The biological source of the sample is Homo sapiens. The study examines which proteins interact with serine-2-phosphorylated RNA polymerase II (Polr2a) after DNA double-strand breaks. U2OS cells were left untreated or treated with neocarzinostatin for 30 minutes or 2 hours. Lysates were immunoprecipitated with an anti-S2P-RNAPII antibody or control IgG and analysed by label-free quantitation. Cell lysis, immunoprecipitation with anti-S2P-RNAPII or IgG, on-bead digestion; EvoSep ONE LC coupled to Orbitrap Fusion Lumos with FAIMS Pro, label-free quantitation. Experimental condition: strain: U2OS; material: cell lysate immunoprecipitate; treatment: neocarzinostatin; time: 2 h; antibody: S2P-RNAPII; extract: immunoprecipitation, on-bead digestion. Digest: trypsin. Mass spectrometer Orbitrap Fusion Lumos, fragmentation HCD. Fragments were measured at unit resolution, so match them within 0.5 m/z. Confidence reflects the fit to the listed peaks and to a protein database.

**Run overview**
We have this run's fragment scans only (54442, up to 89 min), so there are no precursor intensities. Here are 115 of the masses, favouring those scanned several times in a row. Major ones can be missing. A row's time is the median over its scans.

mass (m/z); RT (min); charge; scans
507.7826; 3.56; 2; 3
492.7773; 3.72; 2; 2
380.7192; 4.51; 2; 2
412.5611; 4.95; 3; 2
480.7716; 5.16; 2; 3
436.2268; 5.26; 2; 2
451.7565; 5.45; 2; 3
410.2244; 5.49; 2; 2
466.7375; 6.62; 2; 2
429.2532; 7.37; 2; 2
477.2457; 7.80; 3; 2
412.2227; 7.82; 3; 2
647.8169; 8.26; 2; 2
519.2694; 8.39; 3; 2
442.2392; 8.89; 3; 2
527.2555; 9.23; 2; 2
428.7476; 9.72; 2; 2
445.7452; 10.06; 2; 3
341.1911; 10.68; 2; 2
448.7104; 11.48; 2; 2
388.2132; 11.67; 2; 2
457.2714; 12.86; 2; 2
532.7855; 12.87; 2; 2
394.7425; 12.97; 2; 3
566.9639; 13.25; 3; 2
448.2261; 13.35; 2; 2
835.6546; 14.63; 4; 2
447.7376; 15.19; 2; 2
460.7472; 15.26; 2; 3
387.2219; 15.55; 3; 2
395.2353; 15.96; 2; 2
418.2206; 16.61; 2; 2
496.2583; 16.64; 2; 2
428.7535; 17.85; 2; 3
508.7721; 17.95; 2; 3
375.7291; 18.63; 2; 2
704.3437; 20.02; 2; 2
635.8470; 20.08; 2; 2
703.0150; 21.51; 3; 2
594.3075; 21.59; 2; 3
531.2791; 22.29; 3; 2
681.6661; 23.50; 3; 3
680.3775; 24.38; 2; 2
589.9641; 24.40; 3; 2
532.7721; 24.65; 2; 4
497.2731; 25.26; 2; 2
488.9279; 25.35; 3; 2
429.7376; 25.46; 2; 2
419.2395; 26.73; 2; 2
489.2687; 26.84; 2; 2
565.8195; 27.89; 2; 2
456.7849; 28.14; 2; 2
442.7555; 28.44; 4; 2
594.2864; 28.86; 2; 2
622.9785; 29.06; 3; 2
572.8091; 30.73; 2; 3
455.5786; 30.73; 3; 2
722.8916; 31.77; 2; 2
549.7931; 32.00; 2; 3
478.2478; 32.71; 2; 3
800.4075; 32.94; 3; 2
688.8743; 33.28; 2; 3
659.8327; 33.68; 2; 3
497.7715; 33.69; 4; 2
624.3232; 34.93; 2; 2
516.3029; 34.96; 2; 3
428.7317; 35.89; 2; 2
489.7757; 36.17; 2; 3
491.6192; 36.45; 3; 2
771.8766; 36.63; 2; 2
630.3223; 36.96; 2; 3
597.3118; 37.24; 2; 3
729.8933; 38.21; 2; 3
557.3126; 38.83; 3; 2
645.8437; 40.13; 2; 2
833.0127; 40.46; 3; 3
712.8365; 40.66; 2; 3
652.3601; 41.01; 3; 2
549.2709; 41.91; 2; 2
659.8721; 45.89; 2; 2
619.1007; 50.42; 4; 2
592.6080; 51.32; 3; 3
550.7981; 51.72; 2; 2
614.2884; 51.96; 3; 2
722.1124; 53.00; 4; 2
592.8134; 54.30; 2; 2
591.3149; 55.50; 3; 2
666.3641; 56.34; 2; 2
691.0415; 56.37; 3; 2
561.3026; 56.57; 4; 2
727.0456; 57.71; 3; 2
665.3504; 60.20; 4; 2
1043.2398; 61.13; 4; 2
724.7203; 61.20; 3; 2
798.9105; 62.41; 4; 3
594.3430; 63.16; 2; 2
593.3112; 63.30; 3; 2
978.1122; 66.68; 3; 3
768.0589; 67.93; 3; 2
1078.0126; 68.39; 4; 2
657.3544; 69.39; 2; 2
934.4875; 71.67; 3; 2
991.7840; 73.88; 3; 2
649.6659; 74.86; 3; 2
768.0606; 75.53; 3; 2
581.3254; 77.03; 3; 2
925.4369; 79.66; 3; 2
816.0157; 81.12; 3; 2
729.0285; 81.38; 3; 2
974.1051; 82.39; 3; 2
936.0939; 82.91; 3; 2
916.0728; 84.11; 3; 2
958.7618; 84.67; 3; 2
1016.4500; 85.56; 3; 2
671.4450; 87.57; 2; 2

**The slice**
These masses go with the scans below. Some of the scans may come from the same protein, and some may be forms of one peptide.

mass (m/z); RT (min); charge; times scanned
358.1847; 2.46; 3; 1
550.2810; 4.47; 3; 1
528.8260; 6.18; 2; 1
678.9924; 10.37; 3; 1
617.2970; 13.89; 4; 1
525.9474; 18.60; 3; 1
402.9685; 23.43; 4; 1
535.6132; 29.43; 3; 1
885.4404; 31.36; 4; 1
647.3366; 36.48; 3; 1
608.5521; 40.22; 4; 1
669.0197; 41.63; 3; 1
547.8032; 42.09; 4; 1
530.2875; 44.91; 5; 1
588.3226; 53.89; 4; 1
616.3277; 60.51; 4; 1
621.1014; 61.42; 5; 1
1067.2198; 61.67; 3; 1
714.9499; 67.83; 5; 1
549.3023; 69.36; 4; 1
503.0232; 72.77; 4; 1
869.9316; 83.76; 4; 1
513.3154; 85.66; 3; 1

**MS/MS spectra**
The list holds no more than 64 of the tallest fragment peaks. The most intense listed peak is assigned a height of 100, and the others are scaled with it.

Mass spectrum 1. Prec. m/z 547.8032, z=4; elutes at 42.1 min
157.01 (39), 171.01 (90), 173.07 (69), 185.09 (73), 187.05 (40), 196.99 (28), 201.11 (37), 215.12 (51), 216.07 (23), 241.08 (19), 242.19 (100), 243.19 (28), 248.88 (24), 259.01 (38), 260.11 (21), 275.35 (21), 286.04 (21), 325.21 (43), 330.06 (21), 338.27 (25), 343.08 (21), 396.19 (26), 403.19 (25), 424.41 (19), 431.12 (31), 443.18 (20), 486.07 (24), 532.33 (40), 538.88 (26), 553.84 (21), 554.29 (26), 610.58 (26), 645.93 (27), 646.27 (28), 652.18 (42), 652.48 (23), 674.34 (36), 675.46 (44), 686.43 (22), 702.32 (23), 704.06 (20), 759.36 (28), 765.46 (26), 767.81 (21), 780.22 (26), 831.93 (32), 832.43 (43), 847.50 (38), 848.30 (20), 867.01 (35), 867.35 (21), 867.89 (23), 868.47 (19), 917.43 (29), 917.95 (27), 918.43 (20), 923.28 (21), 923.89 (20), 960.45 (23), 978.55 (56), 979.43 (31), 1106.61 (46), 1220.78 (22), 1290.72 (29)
Identified fragments: b2 = 171.01, b3 = 242.19, y2 = 275.35, y3 = 403.19, y7²⁺ = 424.41, y11³⁺ = 431.12, y4 = 532.33, y9²⁺ = 553.84, y10²⁺ = 610.58, y11²⁺ = 646.27, y12²⁺ = 702.32, y14²⁺ = 831.93, y7 = 847.50, y7 iso1 = 848.30, y15²⁺ = 867.01, y16²⁺ = 917.43, y8-H2O = 960.45, y8 = 978.55, y8 iso1 = 979.43, y9 = 1106.61, y11 = 1290.72
Matches: {"LGALTAEEIALKMEADEKKK": 0.99}

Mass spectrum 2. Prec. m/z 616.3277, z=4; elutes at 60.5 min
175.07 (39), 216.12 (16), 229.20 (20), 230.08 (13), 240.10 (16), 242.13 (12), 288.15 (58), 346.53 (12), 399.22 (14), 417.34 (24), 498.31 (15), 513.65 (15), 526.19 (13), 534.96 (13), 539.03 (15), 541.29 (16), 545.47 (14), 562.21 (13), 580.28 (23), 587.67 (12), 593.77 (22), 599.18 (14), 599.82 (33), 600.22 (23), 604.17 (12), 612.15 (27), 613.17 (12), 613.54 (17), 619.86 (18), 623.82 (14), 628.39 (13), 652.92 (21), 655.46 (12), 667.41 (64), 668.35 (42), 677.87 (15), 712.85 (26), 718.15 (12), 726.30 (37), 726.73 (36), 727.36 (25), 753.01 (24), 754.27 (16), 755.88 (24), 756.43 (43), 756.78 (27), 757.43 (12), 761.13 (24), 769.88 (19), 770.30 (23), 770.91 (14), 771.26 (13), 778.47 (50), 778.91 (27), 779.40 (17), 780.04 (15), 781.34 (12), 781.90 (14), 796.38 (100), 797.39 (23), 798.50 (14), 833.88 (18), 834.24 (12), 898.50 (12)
Identified fragments: y1 = 175.07, y2 = 288.15, b4 = 498.31, b8²⁺ = 534.96, y4 = 580.28, p-H2O⁴⁺ = 612.15, y5 = 667.41, b12²⁺ = 726.30, b13²⁺ = 769.88, b6-H2O = 781.34, y6 = 796.38, y6 iso1 = 797.39, b14²⁺ = 833.88, b15²⁺ = 898.50
Matches: {"NNLRDWLRVVANSKESYELR": 0.99}

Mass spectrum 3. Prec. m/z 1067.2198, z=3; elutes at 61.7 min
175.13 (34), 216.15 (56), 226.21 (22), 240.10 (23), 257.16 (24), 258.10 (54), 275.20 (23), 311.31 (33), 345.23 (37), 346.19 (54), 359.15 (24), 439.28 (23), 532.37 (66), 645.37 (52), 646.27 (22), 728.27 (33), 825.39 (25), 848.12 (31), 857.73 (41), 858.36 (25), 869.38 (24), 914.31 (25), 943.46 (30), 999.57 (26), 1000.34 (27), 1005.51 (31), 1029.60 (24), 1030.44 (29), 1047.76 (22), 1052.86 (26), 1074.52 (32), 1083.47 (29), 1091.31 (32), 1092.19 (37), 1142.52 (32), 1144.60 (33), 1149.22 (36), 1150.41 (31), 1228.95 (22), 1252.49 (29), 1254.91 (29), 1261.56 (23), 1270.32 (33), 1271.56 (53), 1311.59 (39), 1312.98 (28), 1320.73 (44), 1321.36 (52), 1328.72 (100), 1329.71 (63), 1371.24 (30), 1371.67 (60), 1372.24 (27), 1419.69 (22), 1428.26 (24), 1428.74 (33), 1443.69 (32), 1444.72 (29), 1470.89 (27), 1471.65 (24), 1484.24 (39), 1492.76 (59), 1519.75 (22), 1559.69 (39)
Identified fragments: none
Matches: unassigned

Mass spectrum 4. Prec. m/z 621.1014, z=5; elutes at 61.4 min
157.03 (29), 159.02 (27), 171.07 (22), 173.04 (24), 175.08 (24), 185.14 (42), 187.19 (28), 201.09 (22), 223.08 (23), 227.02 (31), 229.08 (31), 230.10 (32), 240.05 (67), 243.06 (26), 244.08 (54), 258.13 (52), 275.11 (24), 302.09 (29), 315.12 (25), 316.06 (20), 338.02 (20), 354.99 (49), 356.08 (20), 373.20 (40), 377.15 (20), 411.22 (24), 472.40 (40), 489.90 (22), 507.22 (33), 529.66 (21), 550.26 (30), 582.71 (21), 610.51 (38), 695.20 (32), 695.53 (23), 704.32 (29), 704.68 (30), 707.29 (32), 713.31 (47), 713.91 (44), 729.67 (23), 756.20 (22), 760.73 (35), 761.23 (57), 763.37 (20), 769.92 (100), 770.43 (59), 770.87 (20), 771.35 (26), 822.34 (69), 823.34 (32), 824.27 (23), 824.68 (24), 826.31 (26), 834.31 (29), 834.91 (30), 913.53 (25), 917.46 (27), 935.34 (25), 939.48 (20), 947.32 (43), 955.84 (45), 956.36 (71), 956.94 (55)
Identified fragments: a2 = 229.08, y2 = 275.11, y4 = 507.22, b14-H2O²⁺ = 704.32, y6 = 707.29, b14²⁺ = 713.31, b15²⁺ = 769.92, y7 = 822.34, y7 iso1 = 823.34, b16²⁺ = 834.31, y8 = 935.34, b18²⁺ = 955.84
Matches: {"KKSEPSSPDHGSSTIEQDLAALDAEMTQK picked at isotope +1": 0.90}

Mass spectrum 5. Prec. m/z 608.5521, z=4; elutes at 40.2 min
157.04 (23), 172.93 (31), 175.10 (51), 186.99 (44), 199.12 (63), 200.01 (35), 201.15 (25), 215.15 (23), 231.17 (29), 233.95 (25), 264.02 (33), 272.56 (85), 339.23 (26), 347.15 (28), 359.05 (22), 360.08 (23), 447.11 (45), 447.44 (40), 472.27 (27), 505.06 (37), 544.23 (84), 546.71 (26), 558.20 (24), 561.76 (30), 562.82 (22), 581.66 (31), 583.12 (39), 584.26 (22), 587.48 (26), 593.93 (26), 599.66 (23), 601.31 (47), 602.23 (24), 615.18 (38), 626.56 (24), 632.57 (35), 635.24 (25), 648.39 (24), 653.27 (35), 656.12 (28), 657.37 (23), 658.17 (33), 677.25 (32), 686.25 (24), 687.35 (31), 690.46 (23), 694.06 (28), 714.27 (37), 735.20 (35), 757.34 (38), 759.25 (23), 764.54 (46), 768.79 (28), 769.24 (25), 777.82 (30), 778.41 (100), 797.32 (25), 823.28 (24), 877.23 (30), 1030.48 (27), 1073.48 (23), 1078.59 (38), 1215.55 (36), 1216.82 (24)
Identified fragments: y1-H2O = 157.04, y1 = 175.10, b3 = 359.05, y4 = 447.11, y5 = 544.23, y6 = 601.31, y6 iso1 = 602.23, b5 = 615.18, b12²⁺ = 677.25, b6 = 686.25, b7 = 757.34, y7 = 764.54, b14²⁺ = 777.82, y8 = 877.23, y10 = 1078.59, y11 = 1215.55
Matches: {"DSRQQAAQAFIHNSLYGPGTNR": 0.99}

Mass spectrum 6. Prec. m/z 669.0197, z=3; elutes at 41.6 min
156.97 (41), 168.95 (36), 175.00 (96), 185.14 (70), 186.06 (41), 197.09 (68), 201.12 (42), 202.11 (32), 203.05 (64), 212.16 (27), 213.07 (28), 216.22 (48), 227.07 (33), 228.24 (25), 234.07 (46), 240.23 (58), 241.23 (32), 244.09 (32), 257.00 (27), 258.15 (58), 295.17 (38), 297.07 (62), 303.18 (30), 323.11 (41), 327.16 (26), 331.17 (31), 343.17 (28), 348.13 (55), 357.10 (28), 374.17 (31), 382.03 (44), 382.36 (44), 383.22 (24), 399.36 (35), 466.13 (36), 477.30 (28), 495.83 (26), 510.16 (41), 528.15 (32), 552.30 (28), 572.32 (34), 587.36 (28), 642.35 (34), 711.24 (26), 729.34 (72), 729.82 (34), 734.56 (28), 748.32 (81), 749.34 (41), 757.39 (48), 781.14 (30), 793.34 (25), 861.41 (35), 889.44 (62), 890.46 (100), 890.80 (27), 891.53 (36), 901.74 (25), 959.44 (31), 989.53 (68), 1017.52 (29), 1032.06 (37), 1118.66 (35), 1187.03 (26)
Identified fragments: b2-H2O = 212.16, b2-NH3 = 213.07, y2 = 234.07, y3 = 348.13, y4 = 477.30, y7 = 748.32, y7 iso1 = 749.34, y14²⁺ = 781.14, y8 = 861.41, y9 = 989.53, y10 = 1118.66
Matches: {"QTQSDLTIEKISALENSK": 0.99}

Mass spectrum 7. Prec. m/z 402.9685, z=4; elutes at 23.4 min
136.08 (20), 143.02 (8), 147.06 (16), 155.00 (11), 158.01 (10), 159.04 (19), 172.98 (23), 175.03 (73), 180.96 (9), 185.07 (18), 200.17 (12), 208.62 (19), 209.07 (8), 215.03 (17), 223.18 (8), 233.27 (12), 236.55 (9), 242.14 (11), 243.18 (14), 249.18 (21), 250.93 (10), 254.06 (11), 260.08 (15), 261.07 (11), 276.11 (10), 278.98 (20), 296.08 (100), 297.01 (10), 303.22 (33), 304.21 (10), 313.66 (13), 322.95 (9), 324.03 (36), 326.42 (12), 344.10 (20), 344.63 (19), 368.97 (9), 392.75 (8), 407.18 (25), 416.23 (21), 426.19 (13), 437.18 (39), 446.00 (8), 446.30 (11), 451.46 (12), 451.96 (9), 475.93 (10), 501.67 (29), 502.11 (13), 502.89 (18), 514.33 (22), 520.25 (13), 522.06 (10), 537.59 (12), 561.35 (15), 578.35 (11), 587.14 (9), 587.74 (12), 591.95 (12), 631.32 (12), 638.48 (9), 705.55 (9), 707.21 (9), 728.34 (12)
Identified fragments: imm(Y) = 136.08, y1-NH3 = 158.01, y1 = 175.03, a2 = 296.08, y2 = 303.22, b2 = 324.03, y3 = 416.23, b3 = 437.18, y7²⁺ = 451.46
Matches: {"C(+57.02)YIVATVDRDLKR": 0.99}

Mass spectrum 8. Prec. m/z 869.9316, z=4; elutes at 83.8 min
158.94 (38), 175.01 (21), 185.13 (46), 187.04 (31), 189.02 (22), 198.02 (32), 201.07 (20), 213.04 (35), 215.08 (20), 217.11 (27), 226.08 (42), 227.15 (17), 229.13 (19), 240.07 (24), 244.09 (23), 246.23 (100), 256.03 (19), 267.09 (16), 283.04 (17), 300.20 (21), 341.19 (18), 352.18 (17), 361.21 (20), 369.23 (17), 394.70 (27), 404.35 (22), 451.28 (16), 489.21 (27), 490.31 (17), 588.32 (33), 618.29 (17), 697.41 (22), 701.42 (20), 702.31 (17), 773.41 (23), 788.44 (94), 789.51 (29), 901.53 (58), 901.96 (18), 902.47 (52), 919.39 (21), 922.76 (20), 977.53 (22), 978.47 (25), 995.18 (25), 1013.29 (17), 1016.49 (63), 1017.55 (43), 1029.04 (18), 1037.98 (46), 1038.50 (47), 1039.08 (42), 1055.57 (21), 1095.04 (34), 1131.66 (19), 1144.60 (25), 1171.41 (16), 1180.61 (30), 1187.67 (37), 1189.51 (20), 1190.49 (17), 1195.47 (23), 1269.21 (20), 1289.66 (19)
Identified fragments: imm(W) = 158.94, y1 = 175.01, a2 = 189.02, b2 = 217.11, y2-NH3 = 229.13, y2 = 246.23, y3 = 361.21, y7²⁺ = 394.70, y8²⁺ = 451.28, y4 = 489.21, y5 = 588.32, a6 = 618.29, y6 = 701.42, y7 = 788.44, y7 iso1 = 789.51, y8 = 901.53, y16²⁺ = 922.76, y17-H2O²⁺ = 977.53, y9 = 1016.49, y9 iso1 = 1017.55, y19²⁺ = 1095.04, y20²⁺ = 1187.67, y21²⁺ = 1269.21, b10 = 1289.66
Matches: {"TDPQGFFFYWTDQNKETELLDLSLVKDAR": 0.99}

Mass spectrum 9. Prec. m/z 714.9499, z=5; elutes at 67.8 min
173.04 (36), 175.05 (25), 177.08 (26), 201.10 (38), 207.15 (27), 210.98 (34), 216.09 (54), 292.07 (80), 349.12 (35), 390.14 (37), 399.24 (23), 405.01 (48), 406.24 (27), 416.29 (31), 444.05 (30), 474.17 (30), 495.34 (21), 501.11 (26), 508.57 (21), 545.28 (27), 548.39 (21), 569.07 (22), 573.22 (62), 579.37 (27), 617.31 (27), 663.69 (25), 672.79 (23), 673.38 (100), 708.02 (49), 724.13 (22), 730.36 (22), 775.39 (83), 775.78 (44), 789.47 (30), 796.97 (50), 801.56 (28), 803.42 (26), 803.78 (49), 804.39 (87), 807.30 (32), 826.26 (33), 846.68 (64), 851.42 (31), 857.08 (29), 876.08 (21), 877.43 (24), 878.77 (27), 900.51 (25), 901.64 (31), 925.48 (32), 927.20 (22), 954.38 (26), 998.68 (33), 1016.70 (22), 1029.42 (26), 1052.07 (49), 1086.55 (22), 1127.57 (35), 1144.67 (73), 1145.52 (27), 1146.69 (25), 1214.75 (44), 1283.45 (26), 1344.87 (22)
Identified fragments: y1 = 175.05, b2 = 292.07, y3-NH3 or b7²⁺ = 399.24, b3 = 405.01, y3 = 416.29, y8²⁺ = 508.57, y4 = 545.28, y11²⁺ = 672.79, y5 = 673.38, y21³⁺ = 796.97, y6 = 801.56, y14²⁺ = 803.42, y7 = 900.51, y25³⁺ = 925.48, b17²⁺ = 927.20, y9 = 1144.67, y9 iso1 = 1145.52, y11 = 1344.87
Matches: {"C(+57.02)MLFSSALVSSHSDNESLGGFSIEDVQKEIKR": 0.90}

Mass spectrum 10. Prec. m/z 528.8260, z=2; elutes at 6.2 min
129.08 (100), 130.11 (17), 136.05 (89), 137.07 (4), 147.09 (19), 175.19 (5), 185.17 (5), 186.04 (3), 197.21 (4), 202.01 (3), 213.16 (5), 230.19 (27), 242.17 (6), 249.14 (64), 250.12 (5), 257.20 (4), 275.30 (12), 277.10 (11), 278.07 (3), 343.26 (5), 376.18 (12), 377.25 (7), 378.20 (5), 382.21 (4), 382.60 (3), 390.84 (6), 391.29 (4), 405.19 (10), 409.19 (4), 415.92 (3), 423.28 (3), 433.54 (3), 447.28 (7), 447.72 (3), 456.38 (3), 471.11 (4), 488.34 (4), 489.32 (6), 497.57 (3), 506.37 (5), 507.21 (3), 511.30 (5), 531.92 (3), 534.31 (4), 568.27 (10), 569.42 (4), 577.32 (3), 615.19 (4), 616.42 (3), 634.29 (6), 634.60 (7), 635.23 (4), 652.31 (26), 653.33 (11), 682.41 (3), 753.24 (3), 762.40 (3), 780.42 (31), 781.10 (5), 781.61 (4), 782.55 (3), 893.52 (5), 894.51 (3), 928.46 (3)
Identified fragments: y1-H2O = 129.08, y1 = 147.09, a2 = 249.14, y2-H2O = 257.20, y2 = 275.30, b2 = 277.10, y3 = 376.18, b3 = 405.19, y4 = 489.32, b4 = 568.27, b4 iso1 = 569.42, y5-H2O = 634.29, y5 = 652.31, y5 iso1 = 653.33, y6-H2O = 762.40, y6 = 780.42
Matches: {"YLKYLTKK": 0.99}

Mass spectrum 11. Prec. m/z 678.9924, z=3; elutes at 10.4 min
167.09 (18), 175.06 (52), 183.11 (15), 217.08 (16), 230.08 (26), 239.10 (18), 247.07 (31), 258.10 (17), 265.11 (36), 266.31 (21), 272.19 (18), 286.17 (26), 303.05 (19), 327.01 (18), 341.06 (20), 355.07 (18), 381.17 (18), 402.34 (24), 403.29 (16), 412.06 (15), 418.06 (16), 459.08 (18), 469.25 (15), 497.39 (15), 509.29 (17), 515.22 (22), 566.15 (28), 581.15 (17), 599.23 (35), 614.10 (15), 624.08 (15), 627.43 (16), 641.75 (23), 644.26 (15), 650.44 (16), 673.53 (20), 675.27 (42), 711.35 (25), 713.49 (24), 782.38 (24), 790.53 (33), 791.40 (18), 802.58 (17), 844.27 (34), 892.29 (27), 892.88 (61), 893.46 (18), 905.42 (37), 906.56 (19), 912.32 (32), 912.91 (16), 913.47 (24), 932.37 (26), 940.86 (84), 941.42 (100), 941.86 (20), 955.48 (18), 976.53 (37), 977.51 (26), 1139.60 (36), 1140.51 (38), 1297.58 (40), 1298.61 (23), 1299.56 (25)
Identified fragments: y1 = 175.06, a2 = 183.11, y2-NH3 = 286.17, y2 = 303.05, y3 = 402.34, y4-H2O = 497.39, y4 = 515.22, y5 = 675.27, y12²⁺ = 713.49, y6 = 790.53, y6 iso1 = 791.40, y7 = 905.42, y7 iso1 = 906.56, y15²⁺ = 912.32, y8 = 976.53, y8 iso1 = 977.51, y9 = 1139.60, y11 = 1297.58, y11 iso1 = 1298.61
Matches: {"LPC(+57.02)THKGTYADDC(+57.02)LVQR picked at isotope +1": 0.99}

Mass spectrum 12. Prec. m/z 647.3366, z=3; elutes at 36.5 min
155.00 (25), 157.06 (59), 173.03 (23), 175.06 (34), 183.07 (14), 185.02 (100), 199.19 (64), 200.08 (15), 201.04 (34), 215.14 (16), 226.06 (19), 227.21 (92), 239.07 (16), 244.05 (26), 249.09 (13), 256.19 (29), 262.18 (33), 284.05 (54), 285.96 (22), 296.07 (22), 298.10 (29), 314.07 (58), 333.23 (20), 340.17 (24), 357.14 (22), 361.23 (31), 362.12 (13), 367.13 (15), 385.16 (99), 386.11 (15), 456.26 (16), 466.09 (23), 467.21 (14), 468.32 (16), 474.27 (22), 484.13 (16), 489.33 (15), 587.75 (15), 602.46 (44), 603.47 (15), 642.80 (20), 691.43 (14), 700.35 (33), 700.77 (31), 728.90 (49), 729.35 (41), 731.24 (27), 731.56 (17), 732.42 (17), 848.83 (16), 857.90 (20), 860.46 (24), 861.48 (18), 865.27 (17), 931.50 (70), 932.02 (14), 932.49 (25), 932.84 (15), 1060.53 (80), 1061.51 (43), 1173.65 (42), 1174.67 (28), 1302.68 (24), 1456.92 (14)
Identified fragments: a2 or y1-H2O = 157.06, y1 = 175.06, b2 = 185.02, y2-H2O = 256.19, b3-H2O = 296.07, b3 = 314.07, a4 = 357.14, y3 = 361.23, b4-H2O = 367.13, b4 = 385.16, b4 iso1 = 386.11, y4-H2O or a5 = 456.26, y4 = 474.27, b5 = 484.13, y10²⁺ = 587.75, y5 = 602.46, y5 iso1 = 603.47, y11-H2O²⁺ = 642.80, y12-H2O²⁺ = 691.43, y12²⁺ = 700.35, y13²⁺ = 728.90, y6 = 731.56, y7 = 860.46, y8 = 931.50, y9 = 1060.53, y9 iso1 = 1061.51, y10 = 1173.65, y10 iso1 = 1174.67, y11 = 1302.68
Matches: {"SPEAVGPELEAEEKLSVR": 0.99}

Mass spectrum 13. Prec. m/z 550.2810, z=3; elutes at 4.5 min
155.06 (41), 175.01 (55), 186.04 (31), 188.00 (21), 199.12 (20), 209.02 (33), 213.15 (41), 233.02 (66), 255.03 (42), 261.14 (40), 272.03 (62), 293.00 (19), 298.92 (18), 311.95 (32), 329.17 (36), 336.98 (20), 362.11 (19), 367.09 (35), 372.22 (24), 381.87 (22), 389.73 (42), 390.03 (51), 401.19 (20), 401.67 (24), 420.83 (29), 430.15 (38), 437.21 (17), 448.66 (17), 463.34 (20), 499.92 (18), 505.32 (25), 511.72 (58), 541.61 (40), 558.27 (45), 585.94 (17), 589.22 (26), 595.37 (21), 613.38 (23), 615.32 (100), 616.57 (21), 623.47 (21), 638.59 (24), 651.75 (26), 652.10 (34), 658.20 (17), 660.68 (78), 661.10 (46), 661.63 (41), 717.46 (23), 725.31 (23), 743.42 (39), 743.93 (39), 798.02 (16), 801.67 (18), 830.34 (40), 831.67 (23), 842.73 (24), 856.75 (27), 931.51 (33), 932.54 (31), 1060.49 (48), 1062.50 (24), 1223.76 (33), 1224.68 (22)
Identified fragments: y1 = 175.01, y2 = 272.03, b3 = 329.17, y7²⁺ = 372.22, y4 = 430.15, y5 = 558.27, b5 = 589.22, y6 = 615.32, b12²⁺ = 638.59, y12-H2O²⁺ = 651.75, y12²⁺ = 660.68, y13²⁺ or y7-H2O = 725.31, y7 = 743.42, y8 = 830.34, y9 = 931.51, y10 = 1060.49
Matches: {"KAEPYETSQGKGTPR": 0.99}

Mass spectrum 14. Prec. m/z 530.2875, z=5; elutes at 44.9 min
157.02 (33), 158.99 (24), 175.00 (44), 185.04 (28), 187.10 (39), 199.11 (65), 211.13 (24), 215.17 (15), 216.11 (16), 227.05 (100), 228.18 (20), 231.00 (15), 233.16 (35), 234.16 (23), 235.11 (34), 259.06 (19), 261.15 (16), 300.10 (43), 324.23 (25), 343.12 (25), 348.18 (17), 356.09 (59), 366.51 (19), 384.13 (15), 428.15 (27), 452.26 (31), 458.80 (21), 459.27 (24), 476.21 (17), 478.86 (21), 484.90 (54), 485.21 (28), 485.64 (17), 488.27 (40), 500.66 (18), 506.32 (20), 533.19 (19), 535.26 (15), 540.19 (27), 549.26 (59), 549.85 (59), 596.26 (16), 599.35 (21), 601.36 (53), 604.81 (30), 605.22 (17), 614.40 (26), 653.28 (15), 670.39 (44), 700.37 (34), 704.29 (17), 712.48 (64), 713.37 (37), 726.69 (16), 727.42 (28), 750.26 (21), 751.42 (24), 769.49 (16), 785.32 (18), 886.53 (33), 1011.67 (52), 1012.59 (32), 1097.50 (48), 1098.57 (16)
Identified fragments: y2-H2O = 216.11, a2 = 233.16, b2 = 261.15, b5²⁺ = 300.10, y3 = 348.18, y4-NH3 = 459.27, y4 = 476.21, y13³⁺ = 485.21, b9²⁺ = 506.32, y5 = 533.19, y10²⁺ = 549.26, b5 = 599.35, y6-NH3 = 653.28, y6 = 670.39, b6 = 712.48, b6 iso1 = 713.37, y7 = 785.32, b9 = 1011.67, b9 iso1 = 1012.59, y10 = 1097.50, y10 iso1 = 1098.57
Matches: {"FLKPLLIGELAPEEPSQDHGKNSK": 0.99}

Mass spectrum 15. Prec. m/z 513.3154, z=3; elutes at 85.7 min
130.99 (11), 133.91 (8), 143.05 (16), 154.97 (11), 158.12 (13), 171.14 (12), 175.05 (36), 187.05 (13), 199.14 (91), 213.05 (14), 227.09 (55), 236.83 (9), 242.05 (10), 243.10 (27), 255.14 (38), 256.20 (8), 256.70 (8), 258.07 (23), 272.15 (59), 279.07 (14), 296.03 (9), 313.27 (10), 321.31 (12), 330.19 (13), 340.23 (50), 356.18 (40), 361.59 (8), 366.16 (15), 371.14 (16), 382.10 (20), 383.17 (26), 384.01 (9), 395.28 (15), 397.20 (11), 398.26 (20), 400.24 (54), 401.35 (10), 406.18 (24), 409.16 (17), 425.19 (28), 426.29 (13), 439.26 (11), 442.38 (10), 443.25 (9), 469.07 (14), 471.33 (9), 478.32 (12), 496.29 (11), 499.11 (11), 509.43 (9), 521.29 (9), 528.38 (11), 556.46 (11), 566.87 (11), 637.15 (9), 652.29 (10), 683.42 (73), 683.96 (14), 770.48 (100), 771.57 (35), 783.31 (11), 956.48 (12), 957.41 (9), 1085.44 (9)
Identified fragments: y1-NH3 = 158.12, y1 = 175.05, a2 = 199.14, b2 = 227.09, y2-NH3 = 255.14, y2 = 272.15, b3 = 340.23, y3-NH3 = 383.17, y3-NH3 iso1 = 384.01, y3 = 400.24, y3 iso1 = 401.35, y4-NH3 = 496.29, y6 = 683.42, y7 = 770.48, y7 iso1 = 771.57, y9 = 956.48, y9 iso1 = 957.41
Matches: {"LLLLESVSGLLQPR": 0.99}

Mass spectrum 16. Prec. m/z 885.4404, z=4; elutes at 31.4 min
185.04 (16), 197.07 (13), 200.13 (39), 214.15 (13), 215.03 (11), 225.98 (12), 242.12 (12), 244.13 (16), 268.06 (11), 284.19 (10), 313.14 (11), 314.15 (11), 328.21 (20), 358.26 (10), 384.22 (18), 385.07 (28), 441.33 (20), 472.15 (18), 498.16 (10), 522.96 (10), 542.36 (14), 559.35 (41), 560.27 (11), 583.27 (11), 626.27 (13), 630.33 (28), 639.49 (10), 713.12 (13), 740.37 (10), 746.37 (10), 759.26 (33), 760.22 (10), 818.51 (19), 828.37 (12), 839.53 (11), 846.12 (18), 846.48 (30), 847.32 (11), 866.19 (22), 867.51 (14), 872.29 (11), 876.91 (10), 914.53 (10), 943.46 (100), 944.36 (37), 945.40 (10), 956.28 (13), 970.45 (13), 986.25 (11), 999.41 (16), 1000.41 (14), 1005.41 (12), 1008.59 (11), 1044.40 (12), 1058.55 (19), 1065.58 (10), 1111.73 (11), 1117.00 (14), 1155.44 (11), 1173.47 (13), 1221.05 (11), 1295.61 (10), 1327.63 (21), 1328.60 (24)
Identified fragments: b2 = 200.13, b3 = 328.21, b4 = 441.33, y10²⁺ = 522.96, y5 = 559.35, y5 iso1 = 560.27, b6 = 583.27, y6 = 630.33, y7 = 759.26, y7 iso1 = 760.22, y8 = 846.48, y8 iso1 = 847.32, y9 = 943.46, y9 iso1 = 944.36, y19²⁺ = 999.41, y10 = 1044.40, b21²⁺ or y11-H2O = 1155.44, y11 = 1173.47, y13 = 1327.63
Matches: {"AKQLAALTLEDEEEVKKEADPGETPSEAPSEAR": 0.99}

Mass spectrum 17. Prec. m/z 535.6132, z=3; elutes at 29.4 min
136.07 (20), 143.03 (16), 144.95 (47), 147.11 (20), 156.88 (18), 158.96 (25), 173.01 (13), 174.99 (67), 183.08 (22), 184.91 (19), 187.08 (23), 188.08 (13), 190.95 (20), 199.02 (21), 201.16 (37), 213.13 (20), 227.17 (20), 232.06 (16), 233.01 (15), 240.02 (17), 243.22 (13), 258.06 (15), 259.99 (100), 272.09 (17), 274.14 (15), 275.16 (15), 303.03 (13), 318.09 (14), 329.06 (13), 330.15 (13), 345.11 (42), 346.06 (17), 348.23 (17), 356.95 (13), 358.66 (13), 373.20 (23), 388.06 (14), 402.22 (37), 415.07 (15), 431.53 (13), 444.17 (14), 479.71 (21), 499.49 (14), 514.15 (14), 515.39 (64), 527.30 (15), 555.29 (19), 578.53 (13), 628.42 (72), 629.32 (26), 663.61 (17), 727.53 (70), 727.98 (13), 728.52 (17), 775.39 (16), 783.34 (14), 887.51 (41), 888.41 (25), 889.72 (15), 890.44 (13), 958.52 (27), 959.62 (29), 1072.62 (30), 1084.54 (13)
Identified fragments: b2 = 144.95, y1 = 174.99, a3 = 232.06, b3 = 259.99, y2 = 303.03, a4 = 345.11, b4 = 373.20, y3 = 402.22, y7²⁺ = 444.17, y8²⁺ = 479.71, y4 = 515.39, y5 = 628.42, y5 iso1 = 629.32, y6 = 727.53, y7 = 887.51, y7 iso1 = 888.41, y8 = 958.52, y9 = 1072.62
Matches: {"SGDIC(+57.02)NAC(+57.02)VLLVKR": 0.99}

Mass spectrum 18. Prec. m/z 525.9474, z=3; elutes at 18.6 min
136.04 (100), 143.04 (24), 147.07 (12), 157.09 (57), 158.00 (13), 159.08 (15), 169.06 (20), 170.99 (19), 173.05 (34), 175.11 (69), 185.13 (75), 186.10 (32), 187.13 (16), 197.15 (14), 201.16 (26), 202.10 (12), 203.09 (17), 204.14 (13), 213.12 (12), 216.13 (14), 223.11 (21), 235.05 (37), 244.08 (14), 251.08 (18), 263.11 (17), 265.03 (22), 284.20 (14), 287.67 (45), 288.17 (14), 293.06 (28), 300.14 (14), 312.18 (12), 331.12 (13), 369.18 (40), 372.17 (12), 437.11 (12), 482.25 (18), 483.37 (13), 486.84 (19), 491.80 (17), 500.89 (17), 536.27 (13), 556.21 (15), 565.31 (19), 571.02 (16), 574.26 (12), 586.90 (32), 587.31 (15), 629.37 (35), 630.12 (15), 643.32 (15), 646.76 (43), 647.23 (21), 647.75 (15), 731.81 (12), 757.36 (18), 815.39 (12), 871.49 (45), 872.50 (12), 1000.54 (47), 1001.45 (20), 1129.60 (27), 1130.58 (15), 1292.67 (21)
Identified fragments: imm(Y) = 136.04, a2 or y1-H2O = 157.09, y1 = 175.11, b2 = 185.13, b3 = 284.20, y2 = 312.18, y3 = 369.18, y4 = 482.25, y9-H2O²⁺ = 491.80, y9²⁺ = 500.89, y10²⁺ = 565.31, y5 = 629.37, y11²⁺ = 646.76, y13²⁺ = 731.81, y6 = 757.36, y8 = 871.49, y8 iso1 = 872.50, y9 = 1000.54, y9 iso1 = 1001.45, y10 = 1129.60, y10 iso1 = 1130.58, y11 = 1292.67
Matches: {"IAVYEEGGKFIGHR": 0.99}

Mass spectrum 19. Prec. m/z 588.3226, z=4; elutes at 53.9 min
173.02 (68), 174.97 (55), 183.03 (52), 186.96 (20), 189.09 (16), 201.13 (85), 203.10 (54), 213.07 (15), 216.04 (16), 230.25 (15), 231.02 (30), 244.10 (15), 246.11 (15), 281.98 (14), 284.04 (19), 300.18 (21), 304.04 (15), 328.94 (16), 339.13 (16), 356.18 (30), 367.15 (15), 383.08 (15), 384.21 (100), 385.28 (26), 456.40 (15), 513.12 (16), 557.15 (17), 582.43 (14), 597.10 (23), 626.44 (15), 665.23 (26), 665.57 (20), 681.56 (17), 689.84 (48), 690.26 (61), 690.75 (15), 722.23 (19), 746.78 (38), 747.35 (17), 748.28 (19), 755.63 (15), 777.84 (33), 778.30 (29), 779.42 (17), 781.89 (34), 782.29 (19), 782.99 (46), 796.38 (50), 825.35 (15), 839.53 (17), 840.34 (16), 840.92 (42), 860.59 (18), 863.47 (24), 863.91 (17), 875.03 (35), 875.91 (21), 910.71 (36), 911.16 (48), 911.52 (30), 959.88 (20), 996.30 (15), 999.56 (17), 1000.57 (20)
Identified fragments: none
Matches: no confident match

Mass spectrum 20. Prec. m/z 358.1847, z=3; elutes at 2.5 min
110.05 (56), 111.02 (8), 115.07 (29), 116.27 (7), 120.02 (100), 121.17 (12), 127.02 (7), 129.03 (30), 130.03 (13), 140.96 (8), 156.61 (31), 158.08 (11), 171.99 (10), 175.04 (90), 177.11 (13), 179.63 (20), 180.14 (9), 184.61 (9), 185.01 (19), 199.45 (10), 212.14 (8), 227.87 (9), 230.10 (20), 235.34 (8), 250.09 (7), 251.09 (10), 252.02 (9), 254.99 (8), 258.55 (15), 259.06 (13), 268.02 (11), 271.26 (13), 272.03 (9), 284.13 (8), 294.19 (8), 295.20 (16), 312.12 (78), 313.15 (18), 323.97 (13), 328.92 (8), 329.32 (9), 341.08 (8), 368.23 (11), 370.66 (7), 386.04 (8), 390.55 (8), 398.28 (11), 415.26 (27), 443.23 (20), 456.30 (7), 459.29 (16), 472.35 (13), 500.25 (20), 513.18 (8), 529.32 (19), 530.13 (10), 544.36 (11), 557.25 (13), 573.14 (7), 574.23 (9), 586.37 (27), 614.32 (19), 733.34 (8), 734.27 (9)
Identified fragments: imm(H) = 110.05, y2²⁺ = 156.61, y1-NH3 = 158.08, y1 = 175.04, b3²⁺ = 180.14, b2-H2O = 212.14, b2 = 230.10, y2 = 312.12, y4 = 500.25, b5 = 573.14
Matches: {"KTEVDTSHR": 0.80, "another sequence or form": 0.20}

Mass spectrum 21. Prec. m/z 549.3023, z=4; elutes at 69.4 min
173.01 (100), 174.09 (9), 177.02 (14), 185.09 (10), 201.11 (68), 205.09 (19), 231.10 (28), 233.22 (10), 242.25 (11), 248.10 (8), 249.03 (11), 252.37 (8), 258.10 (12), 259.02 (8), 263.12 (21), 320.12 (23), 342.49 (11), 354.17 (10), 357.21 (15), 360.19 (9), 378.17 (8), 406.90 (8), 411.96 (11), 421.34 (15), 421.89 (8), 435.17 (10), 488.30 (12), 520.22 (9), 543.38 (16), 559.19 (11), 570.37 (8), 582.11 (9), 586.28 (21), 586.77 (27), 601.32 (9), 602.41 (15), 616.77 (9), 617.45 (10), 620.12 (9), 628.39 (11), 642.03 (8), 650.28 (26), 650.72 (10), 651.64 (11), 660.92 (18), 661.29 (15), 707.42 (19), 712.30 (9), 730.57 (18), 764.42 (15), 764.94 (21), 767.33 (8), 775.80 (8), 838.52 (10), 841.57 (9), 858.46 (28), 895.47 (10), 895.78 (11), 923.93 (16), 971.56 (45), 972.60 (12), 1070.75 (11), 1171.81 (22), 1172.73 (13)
Identified fragments: a2 = 173.01, b2 = 201.11, a3 = 320.12, y3 = 360.19, y4 = 488.30, b5 = 520.22, y14³⁺ = 559.19, y10²⁺ = 586.77, y5 = 601.32, y11²⁺ = 650.72, y12²⁺ = 707.42, y6 = 730.57, y13²⁺ = 764.94, y7 = 858.46, y15²⁺ = 895.78, y16²⁺ = 923.93, y8 = 971.56, y8 iso1 = 972.60, y9 = 1070.75, y10 = 1171.81, y10 iso1 = 1172.73
Matches: {"AEFGDFDIKTVLQEIKRGK": 0.99}

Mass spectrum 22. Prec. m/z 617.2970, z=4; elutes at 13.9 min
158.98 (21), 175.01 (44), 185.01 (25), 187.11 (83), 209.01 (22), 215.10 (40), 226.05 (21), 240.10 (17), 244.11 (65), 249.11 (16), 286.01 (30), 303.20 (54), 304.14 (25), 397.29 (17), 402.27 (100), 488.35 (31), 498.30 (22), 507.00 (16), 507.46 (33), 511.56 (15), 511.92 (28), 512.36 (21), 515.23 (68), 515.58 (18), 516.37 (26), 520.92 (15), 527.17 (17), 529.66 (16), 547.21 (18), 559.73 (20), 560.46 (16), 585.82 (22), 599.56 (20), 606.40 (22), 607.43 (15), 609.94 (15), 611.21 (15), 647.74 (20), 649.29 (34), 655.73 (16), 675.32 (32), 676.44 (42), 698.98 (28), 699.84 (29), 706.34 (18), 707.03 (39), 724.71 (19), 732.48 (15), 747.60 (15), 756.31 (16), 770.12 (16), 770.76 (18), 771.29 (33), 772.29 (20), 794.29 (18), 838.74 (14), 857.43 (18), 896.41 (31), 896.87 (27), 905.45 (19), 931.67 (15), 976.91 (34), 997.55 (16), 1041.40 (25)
Identified fragments: y1 = 175.01, a2 = 249.11, y2 = 303.20, y3 = 402.27, y4-NH3 = 498.30, y4 = 515.23, y11²⁺ = 649.29, y5 = 675.32, b14²⁺ = 838.74, b15²⁺ = 896.41, y7 = 905.45, b16²⁺ = 976.91, b8 = 1041.40
Matches: {"FERLPC(+57.02)THKGTYADDC(+57.02)LVQR": 0.99}

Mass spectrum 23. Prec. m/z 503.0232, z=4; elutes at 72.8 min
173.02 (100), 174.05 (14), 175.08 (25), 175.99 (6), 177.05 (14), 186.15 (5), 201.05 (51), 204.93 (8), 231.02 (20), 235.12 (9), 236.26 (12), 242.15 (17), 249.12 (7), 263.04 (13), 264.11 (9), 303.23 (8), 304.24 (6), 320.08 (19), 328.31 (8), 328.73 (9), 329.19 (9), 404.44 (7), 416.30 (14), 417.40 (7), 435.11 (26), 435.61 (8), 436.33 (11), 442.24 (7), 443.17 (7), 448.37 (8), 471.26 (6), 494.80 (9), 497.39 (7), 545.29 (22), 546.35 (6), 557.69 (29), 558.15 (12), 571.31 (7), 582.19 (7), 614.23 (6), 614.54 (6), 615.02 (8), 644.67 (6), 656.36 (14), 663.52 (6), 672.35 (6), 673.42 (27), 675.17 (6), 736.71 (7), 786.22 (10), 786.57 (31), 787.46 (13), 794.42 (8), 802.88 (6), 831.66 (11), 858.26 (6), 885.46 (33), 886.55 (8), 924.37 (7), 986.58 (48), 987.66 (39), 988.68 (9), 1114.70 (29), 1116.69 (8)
Compared with scan 21, the neutral mass is about 185.12 Da lighter. Recurring here: scan 21's b2. Shifted by that mass: scan 21's y3 to 175.08 (y1 here), y4 to 303.23 (y2 here), y5 to 416.30 (y3 here), y6 to 545.29 (y4 here), y7 to 673.42 (y5 here).
Identified fragments: a2 = 173.02, y1 = 175.08, b2 = 201.05, y2 = 303.23, a3 = 320.08, y3 = 416.30, b8²⁺ or y11³⁺ = 448.37, y4 = 545.29, y4 iso1 = 546.35, y9²⁺ = 557.69, y10²⁺ = 614.54, y5-NH3 = 656.36, y11²⁺ = 672.35, y5 = 673.42, y6 = 786.57, y6 iso1 = 787.46, y13²⁺ = 802.88, y14²⁺ = 831.66, y7 = 885.46, y7 iso1 = 886.55, y8 = 986.58, y8 iso1 = 987.66, y9 = 1114.70
Matches: {"AEFGDFDIKTVLQEIKR": 0.99}

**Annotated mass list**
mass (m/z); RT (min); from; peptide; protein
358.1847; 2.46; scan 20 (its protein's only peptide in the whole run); KTEVDTSHR (uncertain); TTC21B, if the peptide is right (rests on one peptide)
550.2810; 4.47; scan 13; KAEPYETSQGKGTPR; TLK2
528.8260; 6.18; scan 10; YLKYLTKK; RPL22 (or a close relative)
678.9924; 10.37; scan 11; LPC(+57.02)THKGTYADDC(+57.02)LVQR picked at isotope +1; FCF1
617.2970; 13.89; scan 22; FERLPC(+57.02)THKGTYADDC(+57.02)LVQR; FCF1
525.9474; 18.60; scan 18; IAVYEEGGKFIGHR; PLCB1
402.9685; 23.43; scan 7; C(+57.02)YIVATVDRDLKR; FCF1
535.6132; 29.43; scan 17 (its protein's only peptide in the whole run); SGDIC(+57.02)NAC(+57.02)VLLVKR; SINHCAF (rests on one peptide)
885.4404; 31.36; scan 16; AKQLAALTLEDEEEVKKEADPGETPSEAPSEAR; PLCB1
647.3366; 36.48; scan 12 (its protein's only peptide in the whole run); SPEAVGPELEAEEKLSVR; PWWP2A (rests on one peptide)
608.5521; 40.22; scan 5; DSRQQAAQAFIHNSLYGPGTNR; NOL7
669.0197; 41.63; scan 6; QTQSDLTIEKISALENSK; TLK2
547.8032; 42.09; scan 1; LGALTAEEIALKMEADEKKK; KRR1
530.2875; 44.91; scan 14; FLKPLLIGELAPEEPSQDHGKNSK; FADS2
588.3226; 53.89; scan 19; unlabelled; -
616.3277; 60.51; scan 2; NNLRDWLRVVANSKESYELR; RPL22
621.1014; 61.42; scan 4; KKSEPSSPDHGSSTIEQDLAALDAEMTQK picked at isotope +1; PLCB1
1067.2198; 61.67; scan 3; unlabelled; -
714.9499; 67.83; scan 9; C(+57.02)MLFSSALVSSHSDNESLGGFSIEDVQKEIKR; PHF6
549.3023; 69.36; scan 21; AEFGDFDIKTVLQEIKRGK; PHF6
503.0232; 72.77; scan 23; AEFGDFDIKTVLQEIKR; PHF6
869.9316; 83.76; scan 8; TDPQGFFFYWTDQNKETELLDLSLVKDAR; PLCB1
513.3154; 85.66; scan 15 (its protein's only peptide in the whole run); LLLLESVSGLLQPR; PELP1 (rests on one peptide)

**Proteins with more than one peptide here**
- Scans 2 and 10: 2 peptides of Large ribosomal subunit protein eL22 (RPL22, P35268). These scans cover residues 82-89 and 94-113 of its 128 residues. 1 of the peptides could also come from a close relative.
- Scans 4, 8, 16 and 18: 4 peptides of 1-phosphatidylinositol 4,5-bisphosphate phosphodiesterase beta-1 (PLCB1, Q9NQ66). These scans cover residues 45-73, 747-760, 824-856 and 976-1004 of its 1216 residues.
- Scans 6 and 13: 2 peptides of Serine/threonine-protein kinase tousled-like 2 (TLK2, Q86UE8). These scans cover residues 66-80 and 207-224 of its 772 residues.
- Scans 7, 11 and 22: 3 peptides of rRNA-processing protein FCF1 homolog (FCF1, Q9Y324). These scans cover residues 129-148 and 154-166 of its 198 residues.
- Scans 9, 21 and 23: 3 peptides of PHD finger protein 6 (PHF6, Q8IWS0). These scans cover residues 45-76 and 258-276 of its 365 residues.